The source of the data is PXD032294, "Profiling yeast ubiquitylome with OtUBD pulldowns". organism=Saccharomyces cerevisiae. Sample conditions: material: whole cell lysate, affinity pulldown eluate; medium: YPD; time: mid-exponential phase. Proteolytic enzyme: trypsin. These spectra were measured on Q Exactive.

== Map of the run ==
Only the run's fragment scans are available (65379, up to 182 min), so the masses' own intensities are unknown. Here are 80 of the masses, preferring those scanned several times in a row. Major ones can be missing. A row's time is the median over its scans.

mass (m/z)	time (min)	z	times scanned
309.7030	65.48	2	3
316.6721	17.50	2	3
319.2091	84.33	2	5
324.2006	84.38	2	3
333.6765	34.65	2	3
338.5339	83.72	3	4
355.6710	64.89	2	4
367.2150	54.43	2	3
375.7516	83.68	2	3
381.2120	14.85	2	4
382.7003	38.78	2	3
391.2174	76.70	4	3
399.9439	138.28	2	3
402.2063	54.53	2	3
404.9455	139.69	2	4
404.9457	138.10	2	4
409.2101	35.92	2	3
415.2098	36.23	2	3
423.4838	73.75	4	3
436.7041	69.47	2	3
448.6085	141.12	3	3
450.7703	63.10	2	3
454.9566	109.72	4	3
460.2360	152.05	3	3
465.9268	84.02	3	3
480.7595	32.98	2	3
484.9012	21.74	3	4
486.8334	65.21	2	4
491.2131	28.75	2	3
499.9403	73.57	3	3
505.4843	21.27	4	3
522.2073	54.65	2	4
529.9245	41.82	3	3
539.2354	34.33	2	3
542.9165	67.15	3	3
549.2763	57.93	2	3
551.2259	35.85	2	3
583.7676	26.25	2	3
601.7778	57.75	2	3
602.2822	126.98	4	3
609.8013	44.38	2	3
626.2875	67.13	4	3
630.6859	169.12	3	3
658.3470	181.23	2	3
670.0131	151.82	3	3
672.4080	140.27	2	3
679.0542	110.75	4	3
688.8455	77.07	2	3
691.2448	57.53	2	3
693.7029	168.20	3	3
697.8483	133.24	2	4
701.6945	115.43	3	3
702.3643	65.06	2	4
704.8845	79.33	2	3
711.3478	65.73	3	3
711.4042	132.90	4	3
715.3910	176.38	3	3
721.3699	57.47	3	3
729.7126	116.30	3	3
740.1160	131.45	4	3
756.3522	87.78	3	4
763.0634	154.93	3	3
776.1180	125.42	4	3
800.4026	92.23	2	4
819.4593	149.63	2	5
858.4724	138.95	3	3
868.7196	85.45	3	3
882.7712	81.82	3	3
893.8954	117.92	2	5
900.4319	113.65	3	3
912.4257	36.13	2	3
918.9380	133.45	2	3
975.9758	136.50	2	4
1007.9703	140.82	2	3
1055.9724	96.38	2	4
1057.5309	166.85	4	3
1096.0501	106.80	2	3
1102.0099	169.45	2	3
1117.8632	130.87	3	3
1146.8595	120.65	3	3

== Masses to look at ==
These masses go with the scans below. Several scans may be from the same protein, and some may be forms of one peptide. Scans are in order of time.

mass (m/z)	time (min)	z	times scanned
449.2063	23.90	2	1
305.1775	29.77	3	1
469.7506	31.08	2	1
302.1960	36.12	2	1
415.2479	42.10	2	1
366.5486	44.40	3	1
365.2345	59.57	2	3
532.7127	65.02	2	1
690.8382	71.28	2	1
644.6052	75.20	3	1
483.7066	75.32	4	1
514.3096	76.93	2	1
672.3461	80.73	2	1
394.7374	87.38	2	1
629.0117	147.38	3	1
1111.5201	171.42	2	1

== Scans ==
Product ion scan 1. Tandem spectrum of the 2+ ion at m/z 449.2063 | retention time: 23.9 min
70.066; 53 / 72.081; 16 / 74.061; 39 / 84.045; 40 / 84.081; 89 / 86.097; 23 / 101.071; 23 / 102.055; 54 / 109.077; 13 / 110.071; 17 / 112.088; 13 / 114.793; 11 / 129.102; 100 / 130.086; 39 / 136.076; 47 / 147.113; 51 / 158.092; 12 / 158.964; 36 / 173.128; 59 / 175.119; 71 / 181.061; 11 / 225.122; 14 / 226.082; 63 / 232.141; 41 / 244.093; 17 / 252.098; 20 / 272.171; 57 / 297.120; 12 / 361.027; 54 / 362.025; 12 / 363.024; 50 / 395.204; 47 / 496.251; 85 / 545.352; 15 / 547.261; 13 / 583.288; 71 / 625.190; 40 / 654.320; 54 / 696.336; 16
Fragment annotation: 496.251 (y4), 583.288 (y5), 175.119 (y1), 226.082 (b2-H2O), 654.320 (y6), 102.055 (a1), 136.076 (Imm-Y), 395.204 (y3), 232.141 (y2), 84.045 (Imm-E-H2O), 74.061 (Imm-T), 244.093 (b2), 112.088 (Imm-R-NH3), 158.092 (y1-NH3), 297.120 (b3-H2O)
Top hit: ENASTYGR
Match confidence: 0.99
Protein: Triacylglycerol lipase 4 (TGL4, P36165)

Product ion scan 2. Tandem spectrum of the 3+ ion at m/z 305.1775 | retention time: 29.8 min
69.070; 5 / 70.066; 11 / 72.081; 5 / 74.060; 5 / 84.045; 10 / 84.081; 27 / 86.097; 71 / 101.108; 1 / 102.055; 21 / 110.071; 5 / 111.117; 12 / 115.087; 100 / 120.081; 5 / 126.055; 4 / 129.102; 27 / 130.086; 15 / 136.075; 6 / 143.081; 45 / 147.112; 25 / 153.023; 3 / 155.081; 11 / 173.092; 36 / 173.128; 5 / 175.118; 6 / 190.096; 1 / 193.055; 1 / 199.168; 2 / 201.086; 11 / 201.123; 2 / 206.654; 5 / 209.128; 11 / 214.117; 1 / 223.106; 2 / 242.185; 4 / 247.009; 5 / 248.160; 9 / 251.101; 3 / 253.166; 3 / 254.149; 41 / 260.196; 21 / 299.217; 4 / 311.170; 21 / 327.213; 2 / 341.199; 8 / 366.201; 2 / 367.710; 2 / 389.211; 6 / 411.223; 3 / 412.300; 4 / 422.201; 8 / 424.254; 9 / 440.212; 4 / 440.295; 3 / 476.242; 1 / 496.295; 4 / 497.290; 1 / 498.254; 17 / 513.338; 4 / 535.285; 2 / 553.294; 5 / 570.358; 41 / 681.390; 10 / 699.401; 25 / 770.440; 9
Fragment annotation: 86.097 (Imm-L/I), 254.149 (b4++), 84.081 (Imm-K-NH3), 129.102 (y1-H2O), 147.112 (y1), 260.196 (y2), 130.086 (y1-NH3), 136.075 (Imm-Y), 74.060 (y1++), 242.185 (y2-H2O), 251.101 (b2), 223.106 (a2), 101.108 (Imm-K)
Top hit: SYKKM[Oxidation]LK
Match confidence: 0.95
Protein: E3 ubiquitin-protein ligase ITT1 (ITT1, Q04638)

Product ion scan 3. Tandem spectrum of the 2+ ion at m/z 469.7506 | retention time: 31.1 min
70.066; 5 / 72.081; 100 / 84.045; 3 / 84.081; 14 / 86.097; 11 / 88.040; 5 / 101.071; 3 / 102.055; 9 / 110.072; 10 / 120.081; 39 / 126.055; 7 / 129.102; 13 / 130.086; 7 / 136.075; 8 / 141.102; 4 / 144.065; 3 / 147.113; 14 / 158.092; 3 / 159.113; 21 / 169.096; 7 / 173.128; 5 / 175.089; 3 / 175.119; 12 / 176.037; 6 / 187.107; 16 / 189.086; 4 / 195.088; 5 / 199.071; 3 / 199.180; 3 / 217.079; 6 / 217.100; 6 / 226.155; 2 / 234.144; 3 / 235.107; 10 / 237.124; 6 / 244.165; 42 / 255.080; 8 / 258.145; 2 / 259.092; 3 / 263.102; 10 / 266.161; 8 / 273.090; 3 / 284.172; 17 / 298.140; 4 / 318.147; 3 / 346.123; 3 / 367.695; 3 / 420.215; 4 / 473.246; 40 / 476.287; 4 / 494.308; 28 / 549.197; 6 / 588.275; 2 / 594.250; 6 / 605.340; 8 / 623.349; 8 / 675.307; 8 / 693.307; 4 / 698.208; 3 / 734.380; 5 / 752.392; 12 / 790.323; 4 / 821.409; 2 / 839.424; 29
Fragment annotation: 72.081 (Imm-V), 839.424 (y7), 494.308 (y4), 159.113 (a2), 284.172 (y2), 187.107 (b2), 147.113 (y1), 84.081 (Imm-K-NH3), 129.102 (y1-H2O), 752.392 (y6), 86.097 (Imm-L/I), 110.072 (Imm-H), 102.055 (Imm-E), 605.340 (y5-H2O), 623.349 (y5), 266.161 (y2-H2O), 130.086 (y1-NH3), 169.096 (b2-H2O), 70.066 (Imm-P), 734.380 (y6-H2O), 298.140 (b3-H2O), 420.215 (y7++), 367.695 (y6-H2O++), 346.123 (int SEE), 84.045 (Imm-E-H2O), 259.092 (int EE), 821.409 (y7-H2O)
Top hit: VSEEPIHK
Match confidence: 0.99
Protein: Eukaryotic translation initiation factor 3 subunit I (TIF34, P40217)

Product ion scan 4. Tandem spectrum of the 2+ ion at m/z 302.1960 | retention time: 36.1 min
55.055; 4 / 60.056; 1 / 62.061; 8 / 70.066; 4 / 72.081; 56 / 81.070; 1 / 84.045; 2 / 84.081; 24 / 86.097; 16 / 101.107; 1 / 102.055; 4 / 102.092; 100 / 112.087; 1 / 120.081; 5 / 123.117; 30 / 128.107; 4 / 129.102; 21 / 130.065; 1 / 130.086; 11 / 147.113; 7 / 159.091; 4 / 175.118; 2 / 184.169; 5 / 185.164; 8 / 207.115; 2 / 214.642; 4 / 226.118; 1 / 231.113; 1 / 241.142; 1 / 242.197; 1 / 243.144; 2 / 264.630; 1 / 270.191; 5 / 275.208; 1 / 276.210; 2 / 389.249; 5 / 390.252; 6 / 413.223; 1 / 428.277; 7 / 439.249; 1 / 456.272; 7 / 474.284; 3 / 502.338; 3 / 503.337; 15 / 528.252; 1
Fragment annotation: none
Top hit: no reliable match

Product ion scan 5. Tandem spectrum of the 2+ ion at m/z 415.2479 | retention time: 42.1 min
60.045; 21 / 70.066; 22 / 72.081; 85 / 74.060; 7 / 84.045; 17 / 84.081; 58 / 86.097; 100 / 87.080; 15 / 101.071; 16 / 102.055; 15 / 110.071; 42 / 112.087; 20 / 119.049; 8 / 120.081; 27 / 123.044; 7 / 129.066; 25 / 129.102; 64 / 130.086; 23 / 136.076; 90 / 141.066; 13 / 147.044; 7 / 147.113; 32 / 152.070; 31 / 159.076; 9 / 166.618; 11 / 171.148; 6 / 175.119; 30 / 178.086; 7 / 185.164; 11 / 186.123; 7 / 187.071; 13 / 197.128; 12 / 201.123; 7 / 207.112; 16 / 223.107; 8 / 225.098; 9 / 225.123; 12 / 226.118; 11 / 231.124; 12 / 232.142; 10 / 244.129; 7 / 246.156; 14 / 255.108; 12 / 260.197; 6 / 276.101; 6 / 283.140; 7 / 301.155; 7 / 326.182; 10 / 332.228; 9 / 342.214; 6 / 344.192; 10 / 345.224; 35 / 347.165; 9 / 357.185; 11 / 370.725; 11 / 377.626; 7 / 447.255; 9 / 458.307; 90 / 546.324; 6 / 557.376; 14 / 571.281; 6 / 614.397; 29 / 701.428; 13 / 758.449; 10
Fragment annotation: 86.097 (Imm-L/I), 458.307 (y4), 72.081 (Imm-V), 345.224 (y3), 175.119 (y1), 614.397 (y6), 129.066 (b2), 60.045 (Imm-S), 112.087 (Imm-R-NH3), 101.071 (a2), 246.156 (y2), 557.376 (y5), 701.428 (y7), 255.108 (b4-H2O), 226.118 (int SGV-H2O), 370.725 (y8-H2O++), 758.449 (y8), 244.129 (int SGV), 342.214 (y7-H2O++)
Top hit: AGSGVIVAR
Match confidence: 0.99
Protein: LAS seventeen-binding protein 3 (LSB3, P43603) (or a close relative)

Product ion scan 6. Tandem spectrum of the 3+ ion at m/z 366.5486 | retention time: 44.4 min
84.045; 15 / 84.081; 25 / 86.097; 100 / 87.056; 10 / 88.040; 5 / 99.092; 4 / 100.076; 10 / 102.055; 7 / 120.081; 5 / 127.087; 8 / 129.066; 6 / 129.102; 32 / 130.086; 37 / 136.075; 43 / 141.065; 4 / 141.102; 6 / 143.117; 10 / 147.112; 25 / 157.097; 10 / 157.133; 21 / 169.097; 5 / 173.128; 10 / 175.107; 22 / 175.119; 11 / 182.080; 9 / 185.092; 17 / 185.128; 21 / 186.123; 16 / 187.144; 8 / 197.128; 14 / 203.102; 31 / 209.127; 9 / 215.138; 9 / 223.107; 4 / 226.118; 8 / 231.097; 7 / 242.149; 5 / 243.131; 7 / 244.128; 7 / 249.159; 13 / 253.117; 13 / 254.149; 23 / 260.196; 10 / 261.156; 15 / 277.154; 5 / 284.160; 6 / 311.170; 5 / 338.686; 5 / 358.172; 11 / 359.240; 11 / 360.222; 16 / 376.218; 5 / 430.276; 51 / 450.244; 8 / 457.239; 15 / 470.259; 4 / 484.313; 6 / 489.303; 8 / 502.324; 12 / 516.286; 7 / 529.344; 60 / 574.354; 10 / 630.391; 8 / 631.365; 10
Fragment annotation: 86.097 (Imm-L/I), 130.086 (y1-NH3), 129.102 (y1-H2O), 147.112 (y1), 84.081 (Imm-K-NH3), 186.123 (a2), 84.045 (Imm-E-H2O), 502.324 (y4), 260.196 (y2), 87.056 (Imm-N), 187.144 (y3++), 102.055 (Imm-E), 484.313 (y4-H2O), 311.170 (int NVP)
Top hit: VNVPWEIIK
Match confidence: 0.75
Protein: Origin recognition complex subunit 5 (ORC5, P50874), if the peptide is right

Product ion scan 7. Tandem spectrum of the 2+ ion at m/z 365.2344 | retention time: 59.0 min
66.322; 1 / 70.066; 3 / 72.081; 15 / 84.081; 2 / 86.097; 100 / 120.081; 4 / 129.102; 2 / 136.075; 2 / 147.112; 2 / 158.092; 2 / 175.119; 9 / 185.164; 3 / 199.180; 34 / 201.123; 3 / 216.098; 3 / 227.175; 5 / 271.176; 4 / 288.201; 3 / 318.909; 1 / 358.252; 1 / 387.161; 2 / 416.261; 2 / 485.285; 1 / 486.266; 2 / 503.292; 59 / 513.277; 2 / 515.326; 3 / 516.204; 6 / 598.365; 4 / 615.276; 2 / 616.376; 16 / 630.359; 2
Fragment annotation: 86.097 (Imm-L/I), 503.292 (y5), 199.180 (a2), 616.376 (y6), 175.119 (y1), 227.175 (b2), 598.365 (y6-H2O), 201.123 (int IS), 416.261 (y4), 486.266 (y5-NH3), 158.092 (y1-NH3), 485.285 (y5-H2O)
Top hit: IISAIGR
Match confidence: 0.75
Protein: NPC intracellular sterol transporter 1-related protein 1 (NCR1, Q12200), if the peptide is right

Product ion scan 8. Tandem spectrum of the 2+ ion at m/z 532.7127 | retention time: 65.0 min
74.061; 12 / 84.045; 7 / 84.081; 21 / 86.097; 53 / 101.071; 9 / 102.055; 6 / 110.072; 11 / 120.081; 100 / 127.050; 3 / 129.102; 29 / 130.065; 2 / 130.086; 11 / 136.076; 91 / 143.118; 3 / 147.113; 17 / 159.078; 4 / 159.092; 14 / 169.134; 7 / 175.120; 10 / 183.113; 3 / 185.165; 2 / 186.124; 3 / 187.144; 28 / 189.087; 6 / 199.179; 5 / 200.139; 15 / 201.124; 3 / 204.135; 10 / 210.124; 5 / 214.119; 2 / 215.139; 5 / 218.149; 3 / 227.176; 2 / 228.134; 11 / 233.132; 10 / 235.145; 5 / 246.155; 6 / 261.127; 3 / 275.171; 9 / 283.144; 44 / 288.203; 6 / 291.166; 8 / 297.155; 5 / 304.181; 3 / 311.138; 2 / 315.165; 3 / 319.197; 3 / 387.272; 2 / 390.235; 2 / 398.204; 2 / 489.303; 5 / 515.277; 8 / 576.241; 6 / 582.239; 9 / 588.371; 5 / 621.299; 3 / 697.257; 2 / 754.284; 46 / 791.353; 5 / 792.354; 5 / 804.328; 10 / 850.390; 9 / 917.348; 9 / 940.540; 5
Fragment annotation: 120.081 (Imm-F), 136.076 (Imm-Y), 754.284 (y7), 283.144 (a2), 129.102 (y1-H2O), 84.081 (Imm-K-NH3), 147.113 (y1), 200.139 (y2-H2O), 74.061 (Imm-T), 130.086 (y1-NH3), 917.348 (y8), 582.239 (y5), 218.149 (y2), 319.197 (y3), 201.124 (y2-NH3), 697.257 (y6), 311.138 (b2)
Top hit: FYGDNC[Methylthio]TAK
Match confidence: 0.99
Protein: LAS seventeen-binding protein 3 (LSB3, P43603)

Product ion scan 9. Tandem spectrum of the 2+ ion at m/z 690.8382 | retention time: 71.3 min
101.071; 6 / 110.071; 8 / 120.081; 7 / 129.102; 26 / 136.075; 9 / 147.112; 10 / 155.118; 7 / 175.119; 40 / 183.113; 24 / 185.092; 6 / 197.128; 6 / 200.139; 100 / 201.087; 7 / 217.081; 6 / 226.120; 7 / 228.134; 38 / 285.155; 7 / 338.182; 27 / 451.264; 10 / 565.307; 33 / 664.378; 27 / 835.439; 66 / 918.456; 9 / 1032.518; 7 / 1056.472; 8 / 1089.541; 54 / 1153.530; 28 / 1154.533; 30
Fragment annotation: 200.139 (a2), 835.439 (y7), 1089.541 (y10-CH4SO), 175.119 (y1), 228.134 (b2), 565.307 (y4), 1154.533 (y10 isotope), 1153.530 (y10), 664.378 (y5), 338.182 (y2), 451.264 (y3), 136.075 (Imm-Y), 1032.518 (y9-CH4SO), 285.155 (b3)
Top hit: NLGNM[Oxidation]GNVNLYR
Match confidence: 0.99
Protein: Triacylglycerol lipase 4 (TGL4, P36165)

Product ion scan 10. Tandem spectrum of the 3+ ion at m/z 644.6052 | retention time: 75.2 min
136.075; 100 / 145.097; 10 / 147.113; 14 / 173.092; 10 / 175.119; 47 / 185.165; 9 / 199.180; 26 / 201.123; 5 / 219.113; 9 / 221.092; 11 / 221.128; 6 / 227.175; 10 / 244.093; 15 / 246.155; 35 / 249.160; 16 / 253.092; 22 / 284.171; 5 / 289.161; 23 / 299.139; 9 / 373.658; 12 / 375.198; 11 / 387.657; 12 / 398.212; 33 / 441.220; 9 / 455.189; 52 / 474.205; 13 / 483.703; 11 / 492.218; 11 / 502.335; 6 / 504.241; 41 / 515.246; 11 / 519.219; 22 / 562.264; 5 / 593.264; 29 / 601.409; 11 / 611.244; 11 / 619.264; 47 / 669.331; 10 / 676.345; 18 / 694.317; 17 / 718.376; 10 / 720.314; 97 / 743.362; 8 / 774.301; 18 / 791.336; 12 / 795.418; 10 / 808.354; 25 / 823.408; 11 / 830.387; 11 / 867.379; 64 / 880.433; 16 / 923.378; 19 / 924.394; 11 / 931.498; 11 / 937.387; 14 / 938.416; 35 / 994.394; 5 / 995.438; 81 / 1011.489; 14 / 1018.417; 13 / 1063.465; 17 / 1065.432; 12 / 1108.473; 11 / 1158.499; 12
Fragment annotation: 136.075 (Imm-Y), 720.314 (y6), 995.438 (y9), 867.379 (y7), 455.189 (int YYGA), 619.264 (y5), 175.119 (y1), 504.241 (y4), 246.155 (y2), 938.416 (y8), 253.092 (b2), 774.301 (b6), 937.387 (b7), 1065.432 (b9), 1158.499 (y10), 387.657 (b6++), 375.198 (y3), 611.244 (b5), 221.092 (int YG), 219.113 (int AF), 994.394 (b8)
Top hit: HDDKDYYGAFTDEEAR
Match confidence: 0.99
Protein: Thiamine transporter (THI7, Q05998) (or a close relative)

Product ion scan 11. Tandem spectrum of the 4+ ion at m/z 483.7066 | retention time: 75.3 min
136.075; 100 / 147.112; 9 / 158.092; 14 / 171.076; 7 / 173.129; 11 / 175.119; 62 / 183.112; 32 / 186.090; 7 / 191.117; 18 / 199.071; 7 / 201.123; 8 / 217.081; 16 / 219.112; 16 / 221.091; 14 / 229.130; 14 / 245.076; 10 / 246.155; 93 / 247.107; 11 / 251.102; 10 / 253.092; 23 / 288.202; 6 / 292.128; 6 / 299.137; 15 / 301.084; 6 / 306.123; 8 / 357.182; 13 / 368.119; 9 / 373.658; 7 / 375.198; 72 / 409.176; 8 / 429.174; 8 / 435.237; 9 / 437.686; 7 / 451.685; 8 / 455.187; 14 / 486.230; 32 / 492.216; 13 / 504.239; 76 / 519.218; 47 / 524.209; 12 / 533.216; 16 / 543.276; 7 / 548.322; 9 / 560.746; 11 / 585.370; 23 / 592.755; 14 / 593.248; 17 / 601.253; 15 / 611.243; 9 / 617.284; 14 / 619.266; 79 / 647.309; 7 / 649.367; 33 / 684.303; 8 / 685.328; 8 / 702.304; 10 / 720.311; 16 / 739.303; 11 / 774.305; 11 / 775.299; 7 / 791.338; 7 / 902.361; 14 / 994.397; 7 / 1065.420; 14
The same neutral mass as scan 10, in a different charge state and at about the same time. The peaks in common include scan 10's b8, b9, y1, y2, y3, y4, y5 and y6.
Fragment annotation: 136.075 (Imm-Y), 246.155 (y2), 619.266 (y5), 504.239 (y4), 375.198 (y3), 175.119 (y1), 486.230 (y4-H2O), 253.092 (b2), 191.117 (int AF-CO), 217.081 (int TD), 720.311 (y6), 219.112 (int AF), 533.216 (b9++), 601.253 (y5-H2O), 229.130 (y2-NH3), 221.091 (int YG), 1065.420 (b9), 158.092 (y1-NH3), 524.209 (b9-H2O++), 774.305 (b6), 245.076 (int DE), 702.304 (y6-H2O), 611.243 (b5), 368.119 (b3), 306.123 (b5++), 994.397 (b8), 199.071 (int TD-H2O), 292.128 (int YGA)
Top hit: HDDKDYYGAFTDEEAR
Match confidence: 0.99
Protein: Thiamine transporter (THI7, Q05998) (or a close relative)

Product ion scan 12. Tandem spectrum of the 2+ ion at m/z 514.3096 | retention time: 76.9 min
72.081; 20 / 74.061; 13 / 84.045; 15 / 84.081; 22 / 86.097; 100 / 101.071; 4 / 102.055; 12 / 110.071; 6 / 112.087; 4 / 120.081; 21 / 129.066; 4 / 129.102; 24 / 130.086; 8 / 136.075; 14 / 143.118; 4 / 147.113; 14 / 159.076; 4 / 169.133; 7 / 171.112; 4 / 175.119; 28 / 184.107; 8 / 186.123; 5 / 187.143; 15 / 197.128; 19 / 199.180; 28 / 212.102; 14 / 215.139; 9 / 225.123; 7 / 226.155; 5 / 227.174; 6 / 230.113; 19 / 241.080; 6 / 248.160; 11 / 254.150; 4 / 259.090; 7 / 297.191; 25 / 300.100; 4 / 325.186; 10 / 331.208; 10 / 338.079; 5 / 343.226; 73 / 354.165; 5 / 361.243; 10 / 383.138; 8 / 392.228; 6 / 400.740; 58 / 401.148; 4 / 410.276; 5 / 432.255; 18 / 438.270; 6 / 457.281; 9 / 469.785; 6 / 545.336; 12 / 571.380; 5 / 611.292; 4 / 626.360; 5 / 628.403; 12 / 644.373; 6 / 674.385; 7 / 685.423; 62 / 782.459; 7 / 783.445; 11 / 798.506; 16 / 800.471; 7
Fragment annotation: 86.097 (Imm-L/I), 685.423 (y7), 129.102 (y1-H2O), 84.081 (Imm-K-NH3), 230.113 (b3), 798.506 (y8), 147.113 (y1), 212.102 (b3-H2O), 74.061 (Imm-T), 628.403 (y6), 248.160 (y2), 325.186 (b4-H2O), 361.243 (y3), 130.086 (y1-NH3), 469.785 (y10-H2O++), 571.380 (y5), 101.071 (a2), 129.066 (b2)
Top hit: AGTLGGPILTK
Match confidence: 0.99
Protein: UBX domain-containing protein 4 (UBX4, P54730)

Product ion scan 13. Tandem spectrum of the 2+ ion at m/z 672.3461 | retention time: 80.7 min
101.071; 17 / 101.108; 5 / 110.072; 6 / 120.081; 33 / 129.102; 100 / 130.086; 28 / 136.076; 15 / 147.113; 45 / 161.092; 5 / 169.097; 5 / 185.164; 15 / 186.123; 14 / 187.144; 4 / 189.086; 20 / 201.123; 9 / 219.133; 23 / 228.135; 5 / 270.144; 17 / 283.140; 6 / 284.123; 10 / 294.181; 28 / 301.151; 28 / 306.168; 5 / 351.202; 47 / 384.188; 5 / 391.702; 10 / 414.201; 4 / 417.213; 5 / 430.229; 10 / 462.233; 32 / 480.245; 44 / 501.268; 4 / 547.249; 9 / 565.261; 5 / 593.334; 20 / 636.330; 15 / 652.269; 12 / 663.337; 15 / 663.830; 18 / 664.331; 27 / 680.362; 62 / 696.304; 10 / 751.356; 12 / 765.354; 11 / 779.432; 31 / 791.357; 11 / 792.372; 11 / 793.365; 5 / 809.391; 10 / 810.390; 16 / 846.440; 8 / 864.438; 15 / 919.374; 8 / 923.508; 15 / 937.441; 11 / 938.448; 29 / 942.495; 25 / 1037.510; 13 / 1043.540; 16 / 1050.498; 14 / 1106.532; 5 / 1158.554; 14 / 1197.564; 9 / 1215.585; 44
Fragment annotation: 129.102 (y1-H2O), 147.113 (y1), 1215.585 (y10), 120.081 (Imm-F), 294.181 (y2), 130.086 (y1-NH3), 664.331 (parent-NH3++ isotope), 663.830 (parent-NH3++), 136.076 (Imm-Y), 663.337 (parent-H2O++), 1050.498 (b9), 1197.564 (b10), 101.108 (a1)
Top hit: KLTSDDLNYFK
Match confidence: 0.40
Protein: D-2-hydroxyglutarate--pyruvate transhydrogenase DLD2 (DLD2, P46681), if the peptide is right

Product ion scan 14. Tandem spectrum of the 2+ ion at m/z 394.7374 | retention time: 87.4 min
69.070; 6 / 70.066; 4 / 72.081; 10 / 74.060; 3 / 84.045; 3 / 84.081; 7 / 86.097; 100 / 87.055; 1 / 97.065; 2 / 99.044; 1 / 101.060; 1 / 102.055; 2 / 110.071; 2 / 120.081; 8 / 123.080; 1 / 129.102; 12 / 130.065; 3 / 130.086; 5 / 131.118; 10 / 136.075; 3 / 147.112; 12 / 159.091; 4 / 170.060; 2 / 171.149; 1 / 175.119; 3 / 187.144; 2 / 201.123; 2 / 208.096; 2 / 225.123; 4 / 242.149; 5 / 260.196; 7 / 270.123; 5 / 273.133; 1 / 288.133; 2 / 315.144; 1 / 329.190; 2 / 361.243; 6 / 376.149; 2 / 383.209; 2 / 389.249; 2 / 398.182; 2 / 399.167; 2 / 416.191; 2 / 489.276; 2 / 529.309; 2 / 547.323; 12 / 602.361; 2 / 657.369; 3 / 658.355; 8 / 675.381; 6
Fragment annotation: 86.097 (Imm-L/I), 147.112 (y1), 129.102 (y1-H2O), 547.323 (y5), 658.355 (y6-NH3), 84.081 (Imm-K-NH3), 675.381 (y6), 242.149 (b2), 130.086 (y1-NH3), 225.123 (b2-NH3), 657.369 (y6-H2O), 74.060 (Imm-T), 84.045 (Imm-Q-NH3), 529.309 (y5-H2O), 389.249 (y3), 329.190 (y6-H2O++), 87.055 (Imm-N)
Top hit: LQTGKNK
Match confidence: 0.50
Protein: Triacylglycerol lipase 4 (TGL4, P36165), if the peptide is right

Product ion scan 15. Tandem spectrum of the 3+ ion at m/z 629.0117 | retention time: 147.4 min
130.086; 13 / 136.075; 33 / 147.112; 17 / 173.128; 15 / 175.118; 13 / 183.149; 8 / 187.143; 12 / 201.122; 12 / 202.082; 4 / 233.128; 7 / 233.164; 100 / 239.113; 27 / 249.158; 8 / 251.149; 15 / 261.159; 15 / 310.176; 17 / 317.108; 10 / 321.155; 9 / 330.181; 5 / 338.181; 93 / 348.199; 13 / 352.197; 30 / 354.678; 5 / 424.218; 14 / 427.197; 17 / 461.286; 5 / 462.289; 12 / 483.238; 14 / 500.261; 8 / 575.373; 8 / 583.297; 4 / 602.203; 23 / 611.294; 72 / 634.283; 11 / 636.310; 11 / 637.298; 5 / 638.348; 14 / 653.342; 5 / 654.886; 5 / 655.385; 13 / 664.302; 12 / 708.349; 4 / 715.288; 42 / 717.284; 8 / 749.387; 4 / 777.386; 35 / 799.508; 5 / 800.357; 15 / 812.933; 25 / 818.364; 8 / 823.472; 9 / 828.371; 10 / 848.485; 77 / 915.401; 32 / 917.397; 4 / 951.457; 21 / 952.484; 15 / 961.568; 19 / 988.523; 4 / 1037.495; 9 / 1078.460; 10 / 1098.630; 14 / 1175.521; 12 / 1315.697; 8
Fragment annotation: 233.164 (a2), 848.485 (y7), 136.075 (Imm-Y), 812.933 (y14++), 961.568 (y8), 310.176 (y2), 147.112 (y1), 261.159 (b2), 424.218 (y3), 1098.630 (y9), 638.348 (y5), 130.086 (y1-NH3), 348.199 (int PLH), 317.108 (int SND), 654.886 (y11++), 461.286 (int PLHL), 330.181 (b3-H2O)
Top hit: FISNDPLHLPITLNYK
Match confidence: 0.99
Protein: 6-phosphofructo-2-kinase 2 (PFK27, Q12471)

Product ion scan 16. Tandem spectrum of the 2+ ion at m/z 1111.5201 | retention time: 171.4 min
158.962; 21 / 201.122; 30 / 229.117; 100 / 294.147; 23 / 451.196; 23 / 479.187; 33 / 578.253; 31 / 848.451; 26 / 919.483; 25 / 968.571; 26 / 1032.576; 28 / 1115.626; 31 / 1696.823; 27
Fragment annotation: 229.117 (b2), 201.122 (a2), 1032.576 (y9), 848.451 (y7), 968.571 (y9-CH4SO), 919.483 (y8), 294.147 (y2)
Top hit: VEFSPC[Methylthio]GNYFLAILDNVM[Oxidation]K
Match confidence: 0.90
Protein: Eukaryotic translation initiation factor 3 subunit I (TIF34, P40217)

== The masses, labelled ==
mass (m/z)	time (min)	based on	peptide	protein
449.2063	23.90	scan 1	ENASTYGR	TGL4
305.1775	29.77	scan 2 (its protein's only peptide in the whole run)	SYKKM[Oxidation]LK	ITT1 (rests on one peptide)
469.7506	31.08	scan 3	VSEEPIHK	TIF34
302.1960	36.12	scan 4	unassigned	-
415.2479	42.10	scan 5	AGSGVIVAR	LSB3 (or a close relative)
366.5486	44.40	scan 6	VNVPWEIIK (uncertain)	ORC5, if the peptide is right
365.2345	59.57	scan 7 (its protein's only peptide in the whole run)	IISAIGR (uncertain)	NCR1, if the peptide is right (rests on one peptide)
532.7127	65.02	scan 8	FYGDNC[Methylthio]TAK	LSB3
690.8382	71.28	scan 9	NLGNM[Oxidation]GNVNLYR	TGL4
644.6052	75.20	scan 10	HDDKDYYGAFTDEEAR	THI7 (or a close relative)
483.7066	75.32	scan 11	HDDKDYYGAFTDEEAR	THI7 (or a close relative)
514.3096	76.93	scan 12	AGTLGGPILTK	UBX4
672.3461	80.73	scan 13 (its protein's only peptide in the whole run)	KLTSDDLNYFK (only a guess)	DLD2, if the peptide is right (rests on one peptide)
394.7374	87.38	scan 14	LQTGKNK (uncertain)	TGL4, if the peptide is right
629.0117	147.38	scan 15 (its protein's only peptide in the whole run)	FISNDPLHLPITLNYK	PFK27 (rests on one peptide)
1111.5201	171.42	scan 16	VEFSPC[Methylthio]GNYFLAILDNVM[Oxidation]K	TIF34

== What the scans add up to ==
- Scans 1 and 9: 2 peptides of Triacylglycerol lipase 4 (TGL4, P36165). These scans cover residues 221-232 and 705-712 of its 910 residues. Scan 14 may belong here too.
- Scans 3 and 16: 2 peptides of Eukaryotic translation initiation factor 3 subunit I (TIF34, P40217). These scans cover residues 99-117 and 139-146 of its 347 residues.
- Scans 5 and 8: 2 peptides of LAS seventeen-binding protein 3 (LSB3, P43603). These scans cover residues 65-73 and 183-191 of its 459 residues. 1 of the peptides could also come from a close relative.